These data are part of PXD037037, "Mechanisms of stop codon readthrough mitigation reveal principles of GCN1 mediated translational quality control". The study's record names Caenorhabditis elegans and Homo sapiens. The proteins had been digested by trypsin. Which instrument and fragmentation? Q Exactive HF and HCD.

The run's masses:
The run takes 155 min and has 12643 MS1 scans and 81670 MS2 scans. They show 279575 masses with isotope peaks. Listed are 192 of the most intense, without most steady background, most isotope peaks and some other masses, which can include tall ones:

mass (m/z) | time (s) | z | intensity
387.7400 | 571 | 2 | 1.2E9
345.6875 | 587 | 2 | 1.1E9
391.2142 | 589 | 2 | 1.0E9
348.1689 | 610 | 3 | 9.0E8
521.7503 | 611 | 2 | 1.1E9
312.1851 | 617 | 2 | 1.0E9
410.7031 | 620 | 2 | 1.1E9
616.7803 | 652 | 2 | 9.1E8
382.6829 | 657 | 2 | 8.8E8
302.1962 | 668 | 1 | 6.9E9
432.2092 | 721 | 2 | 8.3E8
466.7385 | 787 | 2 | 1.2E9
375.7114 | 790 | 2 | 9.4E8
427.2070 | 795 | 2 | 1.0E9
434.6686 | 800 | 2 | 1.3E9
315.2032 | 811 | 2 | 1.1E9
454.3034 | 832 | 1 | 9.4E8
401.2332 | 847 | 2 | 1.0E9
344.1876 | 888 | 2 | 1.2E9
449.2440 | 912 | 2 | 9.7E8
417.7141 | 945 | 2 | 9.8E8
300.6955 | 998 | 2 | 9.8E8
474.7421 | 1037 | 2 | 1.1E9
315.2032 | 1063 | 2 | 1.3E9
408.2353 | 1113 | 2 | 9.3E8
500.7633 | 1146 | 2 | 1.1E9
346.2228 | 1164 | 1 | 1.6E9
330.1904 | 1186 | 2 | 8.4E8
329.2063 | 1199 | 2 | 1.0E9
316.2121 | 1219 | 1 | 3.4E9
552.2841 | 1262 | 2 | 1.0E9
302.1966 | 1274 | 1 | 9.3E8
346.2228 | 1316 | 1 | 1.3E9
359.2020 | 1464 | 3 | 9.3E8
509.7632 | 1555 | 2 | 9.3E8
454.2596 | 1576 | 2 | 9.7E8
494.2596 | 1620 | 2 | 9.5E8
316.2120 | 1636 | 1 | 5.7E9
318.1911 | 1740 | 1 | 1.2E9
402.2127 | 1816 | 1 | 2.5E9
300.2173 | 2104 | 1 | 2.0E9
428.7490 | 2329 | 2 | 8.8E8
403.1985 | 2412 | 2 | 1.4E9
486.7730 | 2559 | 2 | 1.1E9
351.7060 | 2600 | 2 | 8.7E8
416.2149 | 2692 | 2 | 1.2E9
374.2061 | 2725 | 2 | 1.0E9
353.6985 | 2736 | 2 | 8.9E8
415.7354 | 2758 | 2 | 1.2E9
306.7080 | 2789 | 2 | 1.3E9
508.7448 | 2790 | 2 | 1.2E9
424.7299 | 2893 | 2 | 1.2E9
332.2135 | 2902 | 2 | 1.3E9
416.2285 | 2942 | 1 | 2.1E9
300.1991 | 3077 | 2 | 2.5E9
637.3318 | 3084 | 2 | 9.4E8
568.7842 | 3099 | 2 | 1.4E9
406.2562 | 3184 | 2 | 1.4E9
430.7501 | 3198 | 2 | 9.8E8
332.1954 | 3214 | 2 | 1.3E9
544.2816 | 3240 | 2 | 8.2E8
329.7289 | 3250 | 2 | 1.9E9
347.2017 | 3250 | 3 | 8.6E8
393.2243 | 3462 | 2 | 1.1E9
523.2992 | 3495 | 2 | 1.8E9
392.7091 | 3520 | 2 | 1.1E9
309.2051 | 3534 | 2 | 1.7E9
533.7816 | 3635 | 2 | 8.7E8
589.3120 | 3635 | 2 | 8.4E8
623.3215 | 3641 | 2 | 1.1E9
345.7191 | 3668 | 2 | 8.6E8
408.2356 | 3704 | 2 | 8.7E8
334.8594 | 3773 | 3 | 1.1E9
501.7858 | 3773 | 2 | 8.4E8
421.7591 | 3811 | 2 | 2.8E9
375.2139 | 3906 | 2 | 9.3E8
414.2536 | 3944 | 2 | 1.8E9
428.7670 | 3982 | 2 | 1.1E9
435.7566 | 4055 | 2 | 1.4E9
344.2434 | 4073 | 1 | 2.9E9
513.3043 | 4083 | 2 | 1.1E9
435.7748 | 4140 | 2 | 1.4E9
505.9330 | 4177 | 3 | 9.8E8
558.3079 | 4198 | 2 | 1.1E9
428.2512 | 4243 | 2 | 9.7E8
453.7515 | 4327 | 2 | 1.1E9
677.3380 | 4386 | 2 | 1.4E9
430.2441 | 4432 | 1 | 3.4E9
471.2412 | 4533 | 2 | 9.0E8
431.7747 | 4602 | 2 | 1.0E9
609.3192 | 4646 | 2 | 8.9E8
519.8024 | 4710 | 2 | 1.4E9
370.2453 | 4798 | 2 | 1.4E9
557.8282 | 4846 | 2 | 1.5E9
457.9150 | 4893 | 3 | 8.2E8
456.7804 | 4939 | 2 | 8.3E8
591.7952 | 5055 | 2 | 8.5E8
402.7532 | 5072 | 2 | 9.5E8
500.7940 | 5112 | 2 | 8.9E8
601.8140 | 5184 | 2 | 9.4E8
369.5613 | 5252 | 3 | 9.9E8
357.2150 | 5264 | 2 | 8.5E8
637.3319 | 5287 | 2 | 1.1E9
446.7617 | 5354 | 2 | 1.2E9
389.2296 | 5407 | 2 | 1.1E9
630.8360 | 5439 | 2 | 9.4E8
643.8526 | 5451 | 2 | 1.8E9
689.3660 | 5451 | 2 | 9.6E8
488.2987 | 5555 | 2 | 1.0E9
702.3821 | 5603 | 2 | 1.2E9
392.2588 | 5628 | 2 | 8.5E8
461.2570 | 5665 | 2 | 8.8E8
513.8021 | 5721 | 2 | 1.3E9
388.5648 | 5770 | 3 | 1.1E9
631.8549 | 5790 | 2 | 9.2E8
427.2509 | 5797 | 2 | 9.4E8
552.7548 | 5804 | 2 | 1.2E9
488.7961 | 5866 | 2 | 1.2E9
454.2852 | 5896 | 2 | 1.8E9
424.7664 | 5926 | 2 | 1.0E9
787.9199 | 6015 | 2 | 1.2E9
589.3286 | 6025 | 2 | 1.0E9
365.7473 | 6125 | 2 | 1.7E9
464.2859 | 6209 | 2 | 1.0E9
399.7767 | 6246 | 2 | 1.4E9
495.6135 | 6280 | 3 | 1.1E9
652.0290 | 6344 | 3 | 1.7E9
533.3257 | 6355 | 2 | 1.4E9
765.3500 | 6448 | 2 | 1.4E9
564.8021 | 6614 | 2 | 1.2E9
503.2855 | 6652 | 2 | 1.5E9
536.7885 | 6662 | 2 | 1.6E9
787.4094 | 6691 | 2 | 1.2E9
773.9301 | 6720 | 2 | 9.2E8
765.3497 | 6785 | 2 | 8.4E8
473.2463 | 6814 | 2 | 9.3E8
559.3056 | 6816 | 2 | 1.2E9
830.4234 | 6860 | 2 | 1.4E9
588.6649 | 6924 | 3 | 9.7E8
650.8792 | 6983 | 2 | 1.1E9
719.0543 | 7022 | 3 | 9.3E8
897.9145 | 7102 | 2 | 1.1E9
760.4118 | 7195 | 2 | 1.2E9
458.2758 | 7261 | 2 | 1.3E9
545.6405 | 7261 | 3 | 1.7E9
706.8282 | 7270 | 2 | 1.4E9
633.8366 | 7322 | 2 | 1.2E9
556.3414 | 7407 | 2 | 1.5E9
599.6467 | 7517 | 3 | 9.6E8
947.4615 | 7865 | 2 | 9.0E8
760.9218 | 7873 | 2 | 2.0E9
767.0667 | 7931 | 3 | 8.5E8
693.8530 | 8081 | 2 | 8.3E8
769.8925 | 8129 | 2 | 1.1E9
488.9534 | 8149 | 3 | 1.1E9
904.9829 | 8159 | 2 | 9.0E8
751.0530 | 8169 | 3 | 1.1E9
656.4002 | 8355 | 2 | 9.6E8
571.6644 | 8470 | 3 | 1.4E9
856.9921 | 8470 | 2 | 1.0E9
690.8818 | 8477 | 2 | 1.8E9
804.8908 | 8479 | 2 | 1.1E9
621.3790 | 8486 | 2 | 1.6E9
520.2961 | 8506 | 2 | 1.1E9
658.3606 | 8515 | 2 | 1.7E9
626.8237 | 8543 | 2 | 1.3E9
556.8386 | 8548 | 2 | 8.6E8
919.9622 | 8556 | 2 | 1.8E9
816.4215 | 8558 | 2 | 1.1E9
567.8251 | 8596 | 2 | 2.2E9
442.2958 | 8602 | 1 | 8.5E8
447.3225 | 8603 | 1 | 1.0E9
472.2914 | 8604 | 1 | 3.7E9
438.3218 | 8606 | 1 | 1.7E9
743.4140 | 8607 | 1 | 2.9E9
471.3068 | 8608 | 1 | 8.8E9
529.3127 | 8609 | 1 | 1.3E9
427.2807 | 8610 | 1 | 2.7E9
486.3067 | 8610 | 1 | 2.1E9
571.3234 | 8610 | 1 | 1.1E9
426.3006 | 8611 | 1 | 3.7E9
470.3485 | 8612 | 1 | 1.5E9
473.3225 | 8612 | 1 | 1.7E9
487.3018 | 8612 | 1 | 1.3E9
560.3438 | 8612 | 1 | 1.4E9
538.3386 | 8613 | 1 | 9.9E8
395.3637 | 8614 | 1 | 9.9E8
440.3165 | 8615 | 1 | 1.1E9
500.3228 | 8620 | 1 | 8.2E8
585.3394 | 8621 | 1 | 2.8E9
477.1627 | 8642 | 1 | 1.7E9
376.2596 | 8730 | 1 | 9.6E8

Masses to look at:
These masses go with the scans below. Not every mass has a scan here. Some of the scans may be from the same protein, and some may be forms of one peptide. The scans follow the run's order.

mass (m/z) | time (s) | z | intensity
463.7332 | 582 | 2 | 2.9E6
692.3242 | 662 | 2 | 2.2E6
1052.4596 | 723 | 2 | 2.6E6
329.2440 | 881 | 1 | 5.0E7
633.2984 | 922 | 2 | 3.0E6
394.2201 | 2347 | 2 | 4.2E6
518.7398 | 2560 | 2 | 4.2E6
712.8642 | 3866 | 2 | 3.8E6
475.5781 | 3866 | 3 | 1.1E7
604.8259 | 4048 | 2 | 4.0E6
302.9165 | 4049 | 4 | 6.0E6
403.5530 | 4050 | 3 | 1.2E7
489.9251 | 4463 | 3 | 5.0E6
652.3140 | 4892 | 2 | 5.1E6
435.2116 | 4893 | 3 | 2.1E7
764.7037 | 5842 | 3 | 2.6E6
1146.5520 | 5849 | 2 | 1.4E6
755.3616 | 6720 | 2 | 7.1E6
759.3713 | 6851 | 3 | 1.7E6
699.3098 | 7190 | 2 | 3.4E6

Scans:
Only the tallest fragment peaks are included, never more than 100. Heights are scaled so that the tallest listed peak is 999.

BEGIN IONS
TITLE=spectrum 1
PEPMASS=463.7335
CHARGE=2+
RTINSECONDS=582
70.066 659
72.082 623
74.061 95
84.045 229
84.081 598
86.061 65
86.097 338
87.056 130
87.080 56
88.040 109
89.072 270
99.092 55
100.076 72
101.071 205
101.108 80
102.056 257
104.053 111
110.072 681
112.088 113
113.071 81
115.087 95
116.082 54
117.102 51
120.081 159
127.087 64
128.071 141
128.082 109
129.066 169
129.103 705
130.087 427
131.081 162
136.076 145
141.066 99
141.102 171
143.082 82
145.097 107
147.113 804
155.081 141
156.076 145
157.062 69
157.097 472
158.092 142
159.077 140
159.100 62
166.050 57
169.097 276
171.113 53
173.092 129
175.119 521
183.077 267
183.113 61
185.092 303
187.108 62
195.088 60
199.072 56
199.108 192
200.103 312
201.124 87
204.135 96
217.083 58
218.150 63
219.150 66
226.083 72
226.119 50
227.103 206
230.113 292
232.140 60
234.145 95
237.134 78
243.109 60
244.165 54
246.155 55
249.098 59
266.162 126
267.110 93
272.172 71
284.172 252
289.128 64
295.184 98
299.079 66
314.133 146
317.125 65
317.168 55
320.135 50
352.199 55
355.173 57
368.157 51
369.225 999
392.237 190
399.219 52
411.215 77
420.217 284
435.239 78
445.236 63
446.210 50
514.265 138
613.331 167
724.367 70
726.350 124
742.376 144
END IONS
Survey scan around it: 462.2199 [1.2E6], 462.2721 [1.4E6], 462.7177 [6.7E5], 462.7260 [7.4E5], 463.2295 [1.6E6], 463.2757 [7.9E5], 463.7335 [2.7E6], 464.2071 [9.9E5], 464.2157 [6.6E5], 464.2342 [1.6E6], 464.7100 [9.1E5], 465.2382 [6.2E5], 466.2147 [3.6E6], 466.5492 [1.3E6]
Suggested sequence: SPEVTEHK (prob. 99%)
Annotated peaks:
70.07 imm(P)
72.08 imm(V)
74.06 imm(T)
84.05 imm(E-H2O)
84.08 imm(K-NH3)
101.11 imm(K)
102.06 imm(E)
110.07 imm(H)
129.10 y1-H2O+
130.09 y1-NH3+
147.11 y1+
157.10 a2+
185.09 b2+
266.16 y2-H2O+
284.17 y2+
314.13 b3+
368.16 int TEH
411.22 y7-H2O++
420.22 y7++
514.27 y4+
613.33 y5+
724.37 y6-H2O+
742.38 y6+

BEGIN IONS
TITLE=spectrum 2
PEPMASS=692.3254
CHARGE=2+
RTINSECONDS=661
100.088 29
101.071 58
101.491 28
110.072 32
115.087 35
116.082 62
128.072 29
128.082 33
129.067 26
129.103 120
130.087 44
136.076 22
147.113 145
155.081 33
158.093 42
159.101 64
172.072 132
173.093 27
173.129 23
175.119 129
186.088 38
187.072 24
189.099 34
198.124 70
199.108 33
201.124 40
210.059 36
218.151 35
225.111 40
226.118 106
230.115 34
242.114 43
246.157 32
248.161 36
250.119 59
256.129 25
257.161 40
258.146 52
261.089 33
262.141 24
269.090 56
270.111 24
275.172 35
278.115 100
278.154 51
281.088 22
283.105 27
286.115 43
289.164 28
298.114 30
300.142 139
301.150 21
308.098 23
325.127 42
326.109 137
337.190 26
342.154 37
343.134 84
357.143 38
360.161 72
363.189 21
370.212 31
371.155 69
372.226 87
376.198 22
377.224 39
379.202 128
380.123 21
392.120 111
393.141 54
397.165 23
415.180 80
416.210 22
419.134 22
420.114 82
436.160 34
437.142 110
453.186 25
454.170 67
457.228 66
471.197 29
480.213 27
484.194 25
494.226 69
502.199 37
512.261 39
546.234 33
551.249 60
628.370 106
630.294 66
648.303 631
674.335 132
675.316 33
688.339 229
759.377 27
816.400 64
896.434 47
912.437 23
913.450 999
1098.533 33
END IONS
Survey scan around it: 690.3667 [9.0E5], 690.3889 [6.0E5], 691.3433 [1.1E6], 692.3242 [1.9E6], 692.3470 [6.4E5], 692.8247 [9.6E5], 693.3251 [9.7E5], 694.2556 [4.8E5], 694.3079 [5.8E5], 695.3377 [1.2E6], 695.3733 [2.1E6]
Suggested sequence: GNNGQPGAP(+15.99)AQSGGR (prob. 70%)
Annotated peaks:
101.07 imm(Q)
158.09 y1-NH3+
172.07 b2+
175.12 y1+
226.12 int PGA
242.11 int GAP(+15.99)
256.13 int AP(+15.99)A
269.09 b3-NH3+
286.12 b3+
289.16 y3+
325.13 b4-H2O+
326.11 b4-NH3+
343.13 b4+
376.20 y4+
453.19 b5-H2O+
454.17 b5-NH3+
457.23 y10++
471.20 b5+
688.34 y7+
759.38 y8+
816.40 y9+
896.43 y10-NH3+
913.45 y10+
1098.53 y12+

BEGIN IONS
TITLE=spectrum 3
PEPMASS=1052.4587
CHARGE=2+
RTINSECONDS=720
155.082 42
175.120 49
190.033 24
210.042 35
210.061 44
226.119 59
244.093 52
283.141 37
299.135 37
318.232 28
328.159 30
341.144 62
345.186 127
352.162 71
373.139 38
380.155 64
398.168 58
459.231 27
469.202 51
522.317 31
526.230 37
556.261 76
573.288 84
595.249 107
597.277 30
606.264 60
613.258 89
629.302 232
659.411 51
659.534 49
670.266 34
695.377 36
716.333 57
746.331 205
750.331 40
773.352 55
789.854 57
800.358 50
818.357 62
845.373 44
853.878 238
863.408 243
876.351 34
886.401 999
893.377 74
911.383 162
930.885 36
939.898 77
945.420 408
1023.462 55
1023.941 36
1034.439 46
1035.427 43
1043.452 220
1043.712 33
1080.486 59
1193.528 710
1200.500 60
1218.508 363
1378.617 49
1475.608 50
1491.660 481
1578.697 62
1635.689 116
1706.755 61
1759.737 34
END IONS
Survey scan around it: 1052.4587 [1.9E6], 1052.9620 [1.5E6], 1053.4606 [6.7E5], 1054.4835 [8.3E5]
Suggested sequence: GPAGDAGSP(+15.99)GQP(+15.99)GHP(+15.99)GSP(+15.99)GNP(+15.99)GR (prob. 75%)
Annotated peaks:
155.08 b2+
175.12 y1+
226.12 b3+
244.09 int AGD
283.14 b4+
299.14 int P(+15.99)GQ
328.16 y3-NH3+
341.14 int PAGD
345.19 y3+
380.16 b5-H2O+
398.17 b5+
459.23 y4+
469.20 b6+
526.23 b7+
595.25 b8-H2O+
597.28 y12++
606.26 int P(+15.99)GQP(+15.99)GH
613.26 b8+
629.30 y6+
716.33 y7+
746.33 y15++
773.35 y8+
789.85 y16++
818.36 y17++
845.37 y18-NH3++
853.88 y18++
886.40 y9+
893.38 b11-H2O+
911.38 b11+
930.89 y20-H2O++
939.90 y20++
1023.46 y10+
1023.94 y22++
1043.45 precursor-H2O++
1080.49 y11+
1193.53 y12+
1200.50 b14-H2O+
1218.51 b14+
1378.62 y14+
1475.61 b17+
1491.66 y15+
1578.70 y16+
1635.69 y17+
1706.76 y18+
1759.74 b20+

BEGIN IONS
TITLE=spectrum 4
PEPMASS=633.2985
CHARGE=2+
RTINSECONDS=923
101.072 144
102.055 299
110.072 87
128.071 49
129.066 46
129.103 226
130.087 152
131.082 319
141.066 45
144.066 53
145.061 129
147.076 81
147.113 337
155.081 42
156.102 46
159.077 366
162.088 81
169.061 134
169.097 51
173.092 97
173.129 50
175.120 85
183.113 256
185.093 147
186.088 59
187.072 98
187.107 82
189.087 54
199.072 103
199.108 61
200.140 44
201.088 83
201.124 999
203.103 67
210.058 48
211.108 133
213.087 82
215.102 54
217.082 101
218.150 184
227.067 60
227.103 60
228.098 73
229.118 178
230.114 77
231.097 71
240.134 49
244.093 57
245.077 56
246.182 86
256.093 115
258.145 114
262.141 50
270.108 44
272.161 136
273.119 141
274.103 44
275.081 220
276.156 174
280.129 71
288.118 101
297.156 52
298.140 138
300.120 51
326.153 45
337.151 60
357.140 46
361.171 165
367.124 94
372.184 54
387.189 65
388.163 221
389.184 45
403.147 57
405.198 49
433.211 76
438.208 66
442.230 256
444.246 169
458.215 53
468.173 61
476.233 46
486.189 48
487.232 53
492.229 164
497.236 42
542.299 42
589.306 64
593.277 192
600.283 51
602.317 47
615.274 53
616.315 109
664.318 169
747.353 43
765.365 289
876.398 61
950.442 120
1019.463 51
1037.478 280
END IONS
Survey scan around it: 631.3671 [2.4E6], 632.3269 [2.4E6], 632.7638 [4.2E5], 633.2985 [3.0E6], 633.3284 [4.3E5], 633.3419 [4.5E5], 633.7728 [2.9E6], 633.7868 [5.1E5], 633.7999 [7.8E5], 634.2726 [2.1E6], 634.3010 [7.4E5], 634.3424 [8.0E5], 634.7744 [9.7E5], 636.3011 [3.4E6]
Suggested sequence: EVSGQTATSEEK (prob. 99%)
Annotated peaks:
101.07 imm(Q)
102.06 a1+
129.10 y1-H2O+
130.09 y1-NH3+
147.11 y1+
201.12 a2+
211.11 b2-H2O+
229.12 b2+
258.15 y2-H2O+
273.12 int SGQ
276.16 y2+
298.14 b3-H2O+
361.17 int TATS
387.19 y3-H2O+
405.20 y3+
438.21 y8-H2O++
492.23 y4+
593.28 y5+
664.32 y6+
747.35 y7-H2O+
765.37 y7+
876.40 y8-NH3+
950.44 y9+
1019.46 y10-H2O+
1037.48 y10+

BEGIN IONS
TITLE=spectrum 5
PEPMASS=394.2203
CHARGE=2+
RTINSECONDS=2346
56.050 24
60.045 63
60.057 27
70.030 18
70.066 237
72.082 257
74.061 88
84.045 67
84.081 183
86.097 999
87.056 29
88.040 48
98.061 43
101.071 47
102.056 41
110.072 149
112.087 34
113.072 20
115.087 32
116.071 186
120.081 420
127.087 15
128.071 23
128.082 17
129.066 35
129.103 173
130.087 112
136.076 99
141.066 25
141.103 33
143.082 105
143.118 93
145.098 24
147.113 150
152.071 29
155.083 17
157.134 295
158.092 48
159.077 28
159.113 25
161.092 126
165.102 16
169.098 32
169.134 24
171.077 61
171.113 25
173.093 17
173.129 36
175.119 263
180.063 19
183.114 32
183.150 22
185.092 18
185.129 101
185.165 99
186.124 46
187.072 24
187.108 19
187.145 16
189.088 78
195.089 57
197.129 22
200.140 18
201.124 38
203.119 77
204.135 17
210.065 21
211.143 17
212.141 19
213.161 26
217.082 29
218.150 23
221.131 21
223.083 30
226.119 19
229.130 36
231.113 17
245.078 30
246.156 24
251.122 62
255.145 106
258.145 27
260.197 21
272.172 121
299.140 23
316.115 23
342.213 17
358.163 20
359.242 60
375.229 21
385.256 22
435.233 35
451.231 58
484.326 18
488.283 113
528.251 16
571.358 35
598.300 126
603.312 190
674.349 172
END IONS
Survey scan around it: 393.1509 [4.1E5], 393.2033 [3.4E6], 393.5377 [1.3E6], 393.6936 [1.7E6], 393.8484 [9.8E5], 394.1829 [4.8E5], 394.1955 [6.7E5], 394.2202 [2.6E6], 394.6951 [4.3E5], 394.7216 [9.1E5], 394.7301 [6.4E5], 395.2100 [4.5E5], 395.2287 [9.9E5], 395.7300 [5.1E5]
Suggested sequence: LADELAR (prob. 98%)
Annotated peaks:
84.05 imm(E-H2O)
86.10 imm(L/I)
88.04 imm(D)
102.06 imm(E)
112.09 imm(R-NH3)
157.13 a2+
158.09 y1-NH3+
175.12 y1+
185.13 b2+
229.13 y2-NH3+
246.16 y2+
316.12 int ADE
342.21 y3-NH3+
358.16 int DEL
359.24 y3+
488.28 y4+
603.31 y5+
674.35 y6+

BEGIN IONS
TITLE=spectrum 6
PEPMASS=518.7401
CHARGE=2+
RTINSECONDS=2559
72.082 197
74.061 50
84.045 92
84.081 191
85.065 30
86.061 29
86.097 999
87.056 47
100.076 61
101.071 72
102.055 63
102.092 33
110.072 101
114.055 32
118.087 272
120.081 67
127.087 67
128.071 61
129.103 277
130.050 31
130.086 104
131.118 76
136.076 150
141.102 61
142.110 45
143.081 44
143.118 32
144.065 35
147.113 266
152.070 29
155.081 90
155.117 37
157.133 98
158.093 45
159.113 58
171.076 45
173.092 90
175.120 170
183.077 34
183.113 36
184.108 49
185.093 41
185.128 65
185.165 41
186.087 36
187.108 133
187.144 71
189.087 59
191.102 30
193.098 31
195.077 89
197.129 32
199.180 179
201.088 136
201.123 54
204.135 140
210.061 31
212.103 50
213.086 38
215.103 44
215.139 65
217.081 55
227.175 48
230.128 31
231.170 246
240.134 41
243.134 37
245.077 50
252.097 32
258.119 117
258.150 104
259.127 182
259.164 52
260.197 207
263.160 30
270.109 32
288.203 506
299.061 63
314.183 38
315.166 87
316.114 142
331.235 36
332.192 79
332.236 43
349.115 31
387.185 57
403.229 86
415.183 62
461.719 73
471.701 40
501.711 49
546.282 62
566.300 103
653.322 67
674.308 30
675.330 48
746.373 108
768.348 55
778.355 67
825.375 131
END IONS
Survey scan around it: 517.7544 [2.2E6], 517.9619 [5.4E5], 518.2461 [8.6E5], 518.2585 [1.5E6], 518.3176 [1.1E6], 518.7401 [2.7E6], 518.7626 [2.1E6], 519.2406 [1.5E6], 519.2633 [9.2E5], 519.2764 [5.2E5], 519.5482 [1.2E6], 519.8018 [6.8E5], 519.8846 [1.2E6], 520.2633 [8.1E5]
Suggested sequence: NPGDSYDLR (prob. 99%)
Annotated peaks:
86.10 imm(L/I)
87.06 a1+
136.08 imm(Y)
158.09 y1-NH3+
175.12 y1+
184.11 a2+
195.08 b2-NH3+
212.10 b2+
252.10 b3-NH3+
270.11 int PGD
288.20 y2+
403.23 y3+
461.72 y8++
566.30 y4+
653.32 y5+
768.35 y6+
825.38 y7+

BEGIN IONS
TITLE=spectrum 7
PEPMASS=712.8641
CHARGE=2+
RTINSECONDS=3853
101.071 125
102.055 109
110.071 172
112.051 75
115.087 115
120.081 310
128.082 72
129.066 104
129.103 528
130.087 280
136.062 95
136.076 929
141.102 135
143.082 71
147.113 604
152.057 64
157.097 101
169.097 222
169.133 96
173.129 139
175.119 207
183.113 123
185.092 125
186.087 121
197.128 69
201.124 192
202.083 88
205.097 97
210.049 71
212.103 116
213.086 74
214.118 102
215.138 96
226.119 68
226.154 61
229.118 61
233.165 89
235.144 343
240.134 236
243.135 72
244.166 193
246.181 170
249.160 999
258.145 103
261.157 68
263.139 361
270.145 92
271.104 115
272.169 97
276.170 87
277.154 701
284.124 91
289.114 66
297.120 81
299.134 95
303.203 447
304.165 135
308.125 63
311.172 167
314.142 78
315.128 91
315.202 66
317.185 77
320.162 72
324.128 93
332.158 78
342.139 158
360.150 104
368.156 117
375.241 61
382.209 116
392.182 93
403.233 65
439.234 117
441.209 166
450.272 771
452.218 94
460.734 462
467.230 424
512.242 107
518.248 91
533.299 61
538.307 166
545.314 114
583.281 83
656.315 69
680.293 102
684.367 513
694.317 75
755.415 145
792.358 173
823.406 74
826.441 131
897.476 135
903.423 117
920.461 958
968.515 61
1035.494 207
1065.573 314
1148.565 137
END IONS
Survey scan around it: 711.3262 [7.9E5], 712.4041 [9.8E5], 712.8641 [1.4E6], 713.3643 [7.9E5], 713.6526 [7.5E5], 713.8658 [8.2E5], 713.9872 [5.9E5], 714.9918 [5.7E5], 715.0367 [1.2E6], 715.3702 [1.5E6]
Suggested sequence: LYIDPYDRQNK (prob. 99%)
Annotated peaks:
101.07 imm(Q)
129.10 y1-H2O+
130.09 y1-NH3+
136.08 imm(Y)
147.11 y1+
249.16 a2+
261.16 y2+
277.15 b2+
392.18 int YID
452.22 y7-NH3++
460.73 y7++
518.25 y8++
545.31 y4+
656.32 y10++
823.41 y6+
903.42 y7-NH3+
920.46 y7+
1035.49 y8+
1148.57 y9+

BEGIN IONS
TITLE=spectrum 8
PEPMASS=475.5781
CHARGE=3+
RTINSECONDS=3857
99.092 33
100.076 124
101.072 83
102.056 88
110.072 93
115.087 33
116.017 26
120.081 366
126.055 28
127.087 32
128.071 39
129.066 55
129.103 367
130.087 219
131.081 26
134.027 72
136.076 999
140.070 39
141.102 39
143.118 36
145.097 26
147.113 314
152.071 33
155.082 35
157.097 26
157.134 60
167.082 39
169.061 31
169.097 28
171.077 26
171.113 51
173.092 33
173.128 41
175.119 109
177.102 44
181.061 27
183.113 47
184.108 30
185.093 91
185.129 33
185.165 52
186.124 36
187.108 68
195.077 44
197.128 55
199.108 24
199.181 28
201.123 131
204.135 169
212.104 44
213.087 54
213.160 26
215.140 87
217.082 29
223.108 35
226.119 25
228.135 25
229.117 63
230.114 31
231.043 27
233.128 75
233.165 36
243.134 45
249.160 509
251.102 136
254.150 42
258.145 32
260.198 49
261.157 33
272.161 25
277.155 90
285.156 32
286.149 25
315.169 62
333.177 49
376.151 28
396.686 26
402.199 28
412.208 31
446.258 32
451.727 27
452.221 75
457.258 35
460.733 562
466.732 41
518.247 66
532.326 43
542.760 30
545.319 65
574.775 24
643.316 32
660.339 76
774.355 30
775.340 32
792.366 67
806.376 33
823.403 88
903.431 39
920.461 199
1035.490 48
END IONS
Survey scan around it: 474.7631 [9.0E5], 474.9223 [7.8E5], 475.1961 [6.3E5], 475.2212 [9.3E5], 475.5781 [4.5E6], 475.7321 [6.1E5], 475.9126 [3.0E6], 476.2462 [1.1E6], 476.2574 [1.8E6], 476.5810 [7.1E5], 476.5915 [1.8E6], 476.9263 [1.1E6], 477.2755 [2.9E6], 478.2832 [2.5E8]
Same neutral mass as scan 7, in a different charge state and at about the same time. Shared peaks include that scan's y1+, y2+, y4+, y6+, y7+, y7++, y8+ and y8++.
Suggested sequence: LYIDPYDRQNK (prob. 99%)
Annotated peaks:
101.07 imm(Q)
129.10 y1-H2O+
130.09 y1-NH3+
131.08 y2++
136.08 imm(Y)
147.11 y1+
185.09 int DP-CO
201.12 int ID-CO
213.09 int DP
229.12 int ID
249.16 a2+
261.16 y2+
277.16 b2+
376.15 int DPY
412.21 y6++
451.73 y7-H2O++
452.22 y7-NH3++
460.73 y7++
518.25 y8++
545.32 y4+
643.32 y5-NH3+
660.34 y5+
774.36 int PYDRQN
806.38 y6-NH3+
823.40 y6+
903.43 y7-NH3+
920.46 y7+
1035.49 y8+

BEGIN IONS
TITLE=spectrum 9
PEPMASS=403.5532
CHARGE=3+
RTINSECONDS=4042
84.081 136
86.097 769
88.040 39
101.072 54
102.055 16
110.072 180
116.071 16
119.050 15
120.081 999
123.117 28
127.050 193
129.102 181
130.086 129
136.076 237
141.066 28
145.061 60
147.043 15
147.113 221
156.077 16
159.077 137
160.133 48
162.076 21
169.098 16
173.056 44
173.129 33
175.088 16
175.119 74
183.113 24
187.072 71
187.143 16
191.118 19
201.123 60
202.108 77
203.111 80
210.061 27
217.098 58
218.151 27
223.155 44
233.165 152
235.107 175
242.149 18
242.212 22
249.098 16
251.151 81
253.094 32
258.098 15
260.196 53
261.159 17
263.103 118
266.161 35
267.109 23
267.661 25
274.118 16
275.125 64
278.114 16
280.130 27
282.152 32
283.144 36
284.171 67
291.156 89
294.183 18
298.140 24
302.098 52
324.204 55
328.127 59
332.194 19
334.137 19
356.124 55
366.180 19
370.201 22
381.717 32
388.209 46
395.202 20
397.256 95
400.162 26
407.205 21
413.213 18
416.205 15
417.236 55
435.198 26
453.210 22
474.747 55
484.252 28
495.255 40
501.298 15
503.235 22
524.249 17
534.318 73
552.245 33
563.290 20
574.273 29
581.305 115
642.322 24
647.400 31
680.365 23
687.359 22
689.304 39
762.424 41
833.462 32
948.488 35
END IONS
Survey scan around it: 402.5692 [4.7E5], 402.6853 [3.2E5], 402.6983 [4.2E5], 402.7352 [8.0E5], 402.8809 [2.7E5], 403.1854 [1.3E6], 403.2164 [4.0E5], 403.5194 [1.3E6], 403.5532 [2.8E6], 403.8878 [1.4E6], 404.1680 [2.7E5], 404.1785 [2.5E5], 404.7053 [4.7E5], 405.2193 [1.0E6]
Suggested sequence: LFDADLHHIK (prob. 99%)
Annotated peaks:
84.08 imm(K-NH3)
86.10 imm(L/I)
88.04 imm(D)
110.07 imm(H)
120.08 imm(F)
129.10 y1-H2O+
130.09 y1-NH3+
147.11 y1+
159.08 int DA-CO
187.07 int DA
223.16 int LH-CO
233.17 a2+
235.11 int FD-CO
251.15 int LH
260.20 y2+
261.16 b2+
263.10 int FD
267.66 y4++
275.13 int HH
302.10 int DAD
324.20 y5++
366.18 int DLH
381.72 y6++
388.21 int LHH
397.26 y3+
417.24 y7++
474.75 y8++
503.24 int DLHH
534.32 y4+
647.40 y5+
762.42 y6+
833.46 y7+
948.49 y8+

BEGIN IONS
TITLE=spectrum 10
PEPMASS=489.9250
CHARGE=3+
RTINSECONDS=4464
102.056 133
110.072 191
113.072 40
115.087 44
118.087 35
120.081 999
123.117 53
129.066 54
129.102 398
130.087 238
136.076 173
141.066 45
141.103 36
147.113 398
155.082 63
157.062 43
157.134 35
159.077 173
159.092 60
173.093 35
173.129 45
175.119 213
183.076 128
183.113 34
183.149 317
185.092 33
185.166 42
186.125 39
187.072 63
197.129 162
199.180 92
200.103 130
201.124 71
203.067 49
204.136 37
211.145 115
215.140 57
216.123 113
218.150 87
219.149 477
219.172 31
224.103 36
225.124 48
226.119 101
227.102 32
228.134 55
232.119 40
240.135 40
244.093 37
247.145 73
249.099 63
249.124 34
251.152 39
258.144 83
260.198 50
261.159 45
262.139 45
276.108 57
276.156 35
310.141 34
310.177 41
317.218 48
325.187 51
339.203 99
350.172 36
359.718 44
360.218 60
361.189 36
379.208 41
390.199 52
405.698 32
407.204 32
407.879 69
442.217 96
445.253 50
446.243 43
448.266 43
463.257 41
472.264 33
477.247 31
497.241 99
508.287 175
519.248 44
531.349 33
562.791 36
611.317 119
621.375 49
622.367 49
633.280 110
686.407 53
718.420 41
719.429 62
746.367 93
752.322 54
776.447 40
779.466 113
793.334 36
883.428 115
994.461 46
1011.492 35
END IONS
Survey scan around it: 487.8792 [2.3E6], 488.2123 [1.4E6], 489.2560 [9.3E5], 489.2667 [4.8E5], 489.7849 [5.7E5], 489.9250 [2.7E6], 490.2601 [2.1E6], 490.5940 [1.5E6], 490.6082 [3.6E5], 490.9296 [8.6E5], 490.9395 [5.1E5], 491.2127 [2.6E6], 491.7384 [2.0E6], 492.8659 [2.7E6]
Suggested sequence: VFPLQHLNENEK (prob. 99%)
Annotated peaks:
102.06 imm(E)
110.07 imm(H)
120.08 imm(F)
129.10 y1-H2O+
130.09 y1-NH3+
147.11 y1+
219.15 a2+
247.15 b2+
258.14 y2-H2O+
276.16 y2+
339.20 int PLQ
379.21 int LQH
390.20 y3+
407.88 y10+++
442.22 y7++
497.24 y8-H2O++
562.79 y9++
611.32 y10++
633.28 y5+
746.37 y6+
883.43 y7+
994.46 y8-NH3+
1011.49 y8+

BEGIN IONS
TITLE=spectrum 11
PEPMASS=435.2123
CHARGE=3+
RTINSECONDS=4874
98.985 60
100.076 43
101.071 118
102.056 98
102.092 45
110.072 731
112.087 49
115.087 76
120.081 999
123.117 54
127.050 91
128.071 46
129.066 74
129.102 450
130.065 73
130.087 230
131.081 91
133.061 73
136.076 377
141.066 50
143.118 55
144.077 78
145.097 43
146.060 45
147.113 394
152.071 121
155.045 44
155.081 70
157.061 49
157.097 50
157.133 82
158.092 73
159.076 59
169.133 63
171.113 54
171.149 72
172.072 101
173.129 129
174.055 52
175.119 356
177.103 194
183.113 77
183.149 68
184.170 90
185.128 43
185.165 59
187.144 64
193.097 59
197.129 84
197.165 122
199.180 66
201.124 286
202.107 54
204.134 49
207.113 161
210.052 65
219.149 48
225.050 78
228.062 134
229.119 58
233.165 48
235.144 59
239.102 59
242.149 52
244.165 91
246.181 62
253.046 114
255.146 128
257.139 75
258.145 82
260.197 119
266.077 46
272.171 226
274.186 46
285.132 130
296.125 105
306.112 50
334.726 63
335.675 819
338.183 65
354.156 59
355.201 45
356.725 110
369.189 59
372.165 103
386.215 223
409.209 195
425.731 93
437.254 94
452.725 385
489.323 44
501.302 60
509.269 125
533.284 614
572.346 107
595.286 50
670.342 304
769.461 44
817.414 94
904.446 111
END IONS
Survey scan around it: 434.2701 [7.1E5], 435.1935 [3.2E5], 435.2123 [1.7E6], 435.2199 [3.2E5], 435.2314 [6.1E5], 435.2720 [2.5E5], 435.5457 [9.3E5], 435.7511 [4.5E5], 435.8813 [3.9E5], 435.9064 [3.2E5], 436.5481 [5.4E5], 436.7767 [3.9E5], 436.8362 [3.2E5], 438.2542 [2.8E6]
Suggested sequence: NGDISFHFNPR (prob. 99%)
Annotated peaks:
110.07 imm(H)
112.09 imm(R-NH3)
120.08 imm(F)
144.08 a2+
155.05 b2-NH3+
158.09 y1-NH3+
172.07 b2+
173.13 int IS-CO
175.12 y1+
183.11 int IS-H2O
201.12 int IS
229.12 int DI
255.15 y2-NH3+
257.14 int FH-CO
272.17 y2+
285.13 int FH
335.68 y5++
354.16 int SFH-H2O
369.19 y3-NH3+
372.17 int SFH
386.22 y3+
409.21 y6++
452.73 y7++
509.27 y8++
533.28 y4+
595.29 y10++
670.34 y5+
817.41 y6+
904.45 y7+

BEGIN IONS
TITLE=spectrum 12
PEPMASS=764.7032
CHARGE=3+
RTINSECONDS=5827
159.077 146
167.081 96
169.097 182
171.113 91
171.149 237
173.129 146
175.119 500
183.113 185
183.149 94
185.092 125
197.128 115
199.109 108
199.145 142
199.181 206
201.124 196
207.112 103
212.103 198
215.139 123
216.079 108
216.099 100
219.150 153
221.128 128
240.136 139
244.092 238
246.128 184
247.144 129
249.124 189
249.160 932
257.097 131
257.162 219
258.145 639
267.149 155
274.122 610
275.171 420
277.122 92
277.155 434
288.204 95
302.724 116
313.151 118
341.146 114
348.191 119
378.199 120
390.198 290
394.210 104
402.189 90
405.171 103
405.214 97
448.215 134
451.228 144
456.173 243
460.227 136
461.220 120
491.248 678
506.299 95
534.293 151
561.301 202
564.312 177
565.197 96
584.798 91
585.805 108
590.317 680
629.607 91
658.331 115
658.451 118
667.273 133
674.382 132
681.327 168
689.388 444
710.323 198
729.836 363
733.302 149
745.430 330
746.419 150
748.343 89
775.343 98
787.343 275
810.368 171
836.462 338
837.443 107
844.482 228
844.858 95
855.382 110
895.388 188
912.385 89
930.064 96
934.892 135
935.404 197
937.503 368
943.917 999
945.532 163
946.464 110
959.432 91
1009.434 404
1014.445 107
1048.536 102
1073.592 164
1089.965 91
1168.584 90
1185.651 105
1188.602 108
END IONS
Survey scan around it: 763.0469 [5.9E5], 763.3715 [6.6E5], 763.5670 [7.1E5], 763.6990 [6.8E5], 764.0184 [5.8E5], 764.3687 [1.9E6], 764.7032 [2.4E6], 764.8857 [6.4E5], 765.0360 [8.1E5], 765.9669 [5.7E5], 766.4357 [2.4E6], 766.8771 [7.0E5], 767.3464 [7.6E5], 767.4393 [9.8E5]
Suggested sequence: YITGVM(+15.99)STNDQQTFVVTDQK with an M+1 precursor (prob. 98%)
Annotated peaks:
246.13 y4++
249.16 a2+
257.16 y2-H2O+
258.15 y2-NH3+
275.17 y2+
277.16 b2+
348.19 int TFV
378.20 b3+
390.20 y3+
491.25 y4+
506.30 a5+
534.29 b5+
590.32 y5+
681.33 b6+
689.39 y6+
836.46 y7+
937.50 y8+
1048.54 y9-NH3+

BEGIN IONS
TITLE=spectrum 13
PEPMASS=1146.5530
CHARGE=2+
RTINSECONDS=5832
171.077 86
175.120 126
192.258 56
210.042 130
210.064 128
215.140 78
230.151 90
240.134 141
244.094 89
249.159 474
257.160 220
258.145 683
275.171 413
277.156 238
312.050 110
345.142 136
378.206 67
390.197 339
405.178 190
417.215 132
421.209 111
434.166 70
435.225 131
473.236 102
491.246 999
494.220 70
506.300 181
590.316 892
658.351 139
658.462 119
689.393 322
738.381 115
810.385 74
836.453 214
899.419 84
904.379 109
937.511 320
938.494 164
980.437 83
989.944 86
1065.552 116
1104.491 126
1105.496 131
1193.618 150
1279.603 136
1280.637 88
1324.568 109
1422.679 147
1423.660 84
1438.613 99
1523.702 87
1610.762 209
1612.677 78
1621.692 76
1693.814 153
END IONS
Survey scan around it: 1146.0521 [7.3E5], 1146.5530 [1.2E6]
Suggested sequence: YITGVM(+15.99)STNDQQTFVVTDQK with an M+1 precursor (prob. 99%)
Annotated peaks:
215.14 int IT
244.09 int DQ
249.16 a2+
257.16 y2-H2O+
258.15 y2-NH3+
275.17 y2+
277.16 b2+
345.14 int TDQ
378.21 b3+
390.20 y3+
405.18 int TGVM(+15.99)
417.22 b4-H2O+
435.23 b4+
473.24 y4-H2O+
491.25 y4+
590.32 y5+
689.39 y6+
836.45 y7+
937.51 y8+
1065.55 y9+
1193.62 y10+
1422.68 y12+
1438.61 b13-NH3+
1610.76 y14+
1693.81 y15-CH4SO+

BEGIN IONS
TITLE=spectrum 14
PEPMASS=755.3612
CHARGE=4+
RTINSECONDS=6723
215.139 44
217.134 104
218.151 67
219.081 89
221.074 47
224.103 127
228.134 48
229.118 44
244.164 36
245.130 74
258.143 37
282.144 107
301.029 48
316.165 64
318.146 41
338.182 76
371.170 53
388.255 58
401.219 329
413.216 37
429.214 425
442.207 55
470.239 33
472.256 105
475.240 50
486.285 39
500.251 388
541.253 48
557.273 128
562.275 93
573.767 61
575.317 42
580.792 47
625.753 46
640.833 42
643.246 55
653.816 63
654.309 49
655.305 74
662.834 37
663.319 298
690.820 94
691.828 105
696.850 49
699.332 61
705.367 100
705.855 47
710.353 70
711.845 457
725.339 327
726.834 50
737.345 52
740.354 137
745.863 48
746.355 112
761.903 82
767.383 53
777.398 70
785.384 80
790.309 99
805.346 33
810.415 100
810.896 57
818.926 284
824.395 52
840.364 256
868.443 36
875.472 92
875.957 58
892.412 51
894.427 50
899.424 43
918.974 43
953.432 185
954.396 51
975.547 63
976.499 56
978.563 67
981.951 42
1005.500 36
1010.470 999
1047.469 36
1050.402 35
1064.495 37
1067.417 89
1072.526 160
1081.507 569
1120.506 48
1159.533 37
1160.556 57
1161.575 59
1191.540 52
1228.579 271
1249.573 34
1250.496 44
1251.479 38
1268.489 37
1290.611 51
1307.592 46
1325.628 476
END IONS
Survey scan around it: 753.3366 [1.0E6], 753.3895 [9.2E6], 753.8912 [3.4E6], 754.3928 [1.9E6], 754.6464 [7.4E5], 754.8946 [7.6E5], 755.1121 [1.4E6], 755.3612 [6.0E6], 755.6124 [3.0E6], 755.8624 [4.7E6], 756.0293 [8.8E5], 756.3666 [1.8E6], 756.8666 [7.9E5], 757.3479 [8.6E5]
Suggested sequence: AGFDHDFYNNSINIEELRHNNEGLAK with an M+1 precursor (prob. 85%)
Annotated peaks:
218.15 y2+
388.26 y4+
625.75 b11-H2O++
640.83 y11++
643.25 b6+
696.85 y12-NH3++
705.37 y12++
737.35 y25++++
761.90 y13++
790.31 b7+
810.42 y14-NH3++
818.93 y14++
875.47 y15++
918.97 y16++
1050.40 b9-NH3+
1067.42 b9+
1250.50 b11-H2O+
1251.48 b11-NH3+
1268.49 b11+

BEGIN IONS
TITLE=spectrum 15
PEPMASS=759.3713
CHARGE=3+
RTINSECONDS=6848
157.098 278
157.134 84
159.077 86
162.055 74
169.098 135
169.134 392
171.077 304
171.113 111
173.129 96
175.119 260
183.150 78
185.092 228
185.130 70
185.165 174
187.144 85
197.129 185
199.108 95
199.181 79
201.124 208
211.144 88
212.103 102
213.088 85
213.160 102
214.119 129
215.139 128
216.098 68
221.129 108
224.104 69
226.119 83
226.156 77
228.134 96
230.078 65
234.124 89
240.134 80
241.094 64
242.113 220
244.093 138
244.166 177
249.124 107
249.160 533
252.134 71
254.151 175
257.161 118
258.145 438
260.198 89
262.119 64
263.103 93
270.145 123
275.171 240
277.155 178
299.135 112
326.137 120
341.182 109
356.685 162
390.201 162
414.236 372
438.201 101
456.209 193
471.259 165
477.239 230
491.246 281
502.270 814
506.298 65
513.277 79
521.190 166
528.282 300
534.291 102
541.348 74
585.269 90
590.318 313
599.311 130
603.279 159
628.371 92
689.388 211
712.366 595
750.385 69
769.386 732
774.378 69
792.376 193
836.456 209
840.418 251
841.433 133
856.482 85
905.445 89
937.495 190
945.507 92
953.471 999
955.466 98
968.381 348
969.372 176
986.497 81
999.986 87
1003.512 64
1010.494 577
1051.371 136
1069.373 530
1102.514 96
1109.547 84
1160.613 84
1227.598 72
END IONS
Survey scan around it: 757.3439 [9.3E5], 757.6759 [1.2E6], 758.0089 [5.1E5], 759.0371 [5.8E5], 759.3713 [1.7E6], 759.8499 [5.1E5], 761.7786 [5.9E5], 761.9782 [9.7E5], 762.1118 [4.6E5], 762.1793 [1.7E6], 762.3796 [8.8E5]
Suggested sequence: YITGVMSTNDQQTFVVTDQK with an M+1 precursor (prob. 90%)
Annotated peaks:
249.16 a2+
257.16 y2-H2O+
258.15 y2-NH3+
275.17 y2+
277.16 b2+
390.20 y3+
491.25 y4+
506.30 a5+
534.29 b5+
590.32 y5+
689.39 y6+
836.46 y7+
937.50 y8+
999.99 y18++

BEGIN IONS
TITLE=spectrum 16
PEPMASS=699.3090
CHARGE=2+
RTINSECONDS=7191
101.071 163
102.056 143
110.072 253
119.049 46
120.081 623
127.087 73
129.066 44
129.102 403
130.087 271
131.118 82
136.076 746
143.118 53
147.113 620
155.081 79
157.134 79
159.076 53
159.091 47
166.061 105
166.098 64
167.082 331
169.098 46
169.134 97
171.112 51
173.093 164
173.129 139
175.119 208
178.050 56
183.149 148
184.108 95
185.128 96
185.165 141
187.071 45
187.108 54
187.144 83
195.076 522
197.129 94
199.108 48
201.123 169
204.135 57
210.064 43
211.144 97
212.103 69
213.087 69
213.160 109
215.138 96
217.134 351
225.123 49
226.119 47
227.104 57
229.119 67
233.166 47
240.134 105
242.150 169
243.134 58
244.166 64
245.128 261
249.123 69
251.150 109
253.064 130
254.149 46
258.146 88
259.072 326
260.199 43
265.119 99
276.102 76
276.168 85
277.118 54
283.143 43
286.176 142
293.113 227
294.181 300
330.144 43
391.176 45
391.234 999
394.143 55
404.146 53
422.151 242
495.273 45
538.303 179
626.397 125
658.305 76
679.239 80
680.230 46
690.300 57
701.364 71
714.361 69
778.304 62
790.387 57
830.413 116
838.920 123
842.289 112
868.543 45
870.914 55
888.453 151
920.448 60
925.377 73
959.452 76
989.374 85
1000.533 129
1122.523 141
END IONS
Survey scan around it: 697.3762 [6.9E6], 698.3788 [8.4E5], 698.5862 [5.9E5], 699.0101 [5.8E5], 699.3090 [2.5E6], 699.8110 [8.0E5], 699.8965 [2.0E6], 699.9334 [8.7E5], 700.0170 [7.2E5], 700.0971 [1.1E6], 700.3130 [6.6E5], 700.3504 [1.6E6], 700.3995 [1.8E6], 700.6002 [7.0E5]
Suggested sequence: QM(+15.99)YEEYFPFK (prob. 99%)
Annotated peaks:
101.07 a1+
102.06 imm(E)
120.08 imm(F)
129.10 y1-H2O+
130.09 y1-NH3+
136.08 imm(Y)
147.11 y1+
212.10 b2-CH4SO+
259.07 b2-NH3+
276.10 b2+
294.18 y2+
391.23 y3+
538.30 y4+
679.24 b5-H2O+
680.23 b5-NH3+
690.30 precursor-H2O++
701.36 y5+
830.41 y6+
959.45 y7+
989.37 b7-H2O+
1122.52 y8+

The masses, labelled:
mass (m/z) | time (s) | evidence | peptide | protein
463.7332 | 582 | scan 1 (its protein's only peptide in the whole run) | SPEVTEHK | col-173 (rests on one peptide)
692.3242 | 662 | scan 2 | GNNGQPGAP(+15.99)AQSGGR (uncertain) | col-143, if the peptide is right
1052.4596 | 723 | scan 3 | GPAGDAGSP(+15.99)GQP(+15.99)GHP(+15.99)GSP(+15.99)GNP(+15.99)GR (uncertain) | col-143, if the peptide is right
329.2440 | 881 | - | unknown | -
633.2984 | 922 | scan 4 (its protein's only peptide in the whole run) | EVSGQTATSEEK | psmd-9 (rests on one peptide)
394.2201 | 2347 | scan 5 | LADELAR | ugt-46
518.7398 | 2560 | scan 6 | NPGDSYDLR | lem-2
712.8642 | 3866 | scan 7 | LYIDPYDRQNK | eelo-2
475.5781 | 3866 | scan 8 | LYIDPYDRQNK | eelo-2
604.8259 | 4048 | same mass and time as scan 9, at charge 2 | LFDADLHHIK | eelo-2
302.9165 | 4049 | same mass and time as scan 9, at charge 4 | LFDADLHHIK | eelo-2
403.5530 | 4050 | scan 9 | LFDADLHHIK | eelo-2
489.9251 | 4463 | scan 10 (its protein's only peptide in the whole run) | VFPLQHLNENEK | acdh-2 (rests on one peptide)
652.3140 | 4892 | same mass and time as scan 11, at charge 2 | NGDISFHFNPR | lec-1
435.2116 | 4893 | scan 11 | NGDISFHFNPR | lec-1
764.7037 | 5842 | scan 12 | YITGVM(+15.99)STNDQQTFVVTDQK with an M+1 precursor | eelo-2
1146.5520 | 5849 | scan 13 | YITGVM(+15.99)STNDQQTFVVTDQK with an M+1 precursor | eelo-2
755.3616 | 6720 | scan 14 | AGFDHDFYNNSINIEELRHNNEGLAK with an M+1 precursor | eelo-2
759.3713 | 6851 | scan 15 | YITGVMSTNDQQTFVVTDQK with an M+1 precursor | eelo-2
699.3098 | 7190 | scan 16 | QM(+15.99)YEEYFPFK | eelo-2

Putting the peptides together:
- Scans 7, 8, 9, 12, 13, 14, 15 and 16: 5 peptides of Peptidase M3A/M3B catalytic domain-containing protein (eelo-2, O62512). These scans cover residues 158-167, 242-261, 319-344, 484-494 and 657-666 of its 772 residues.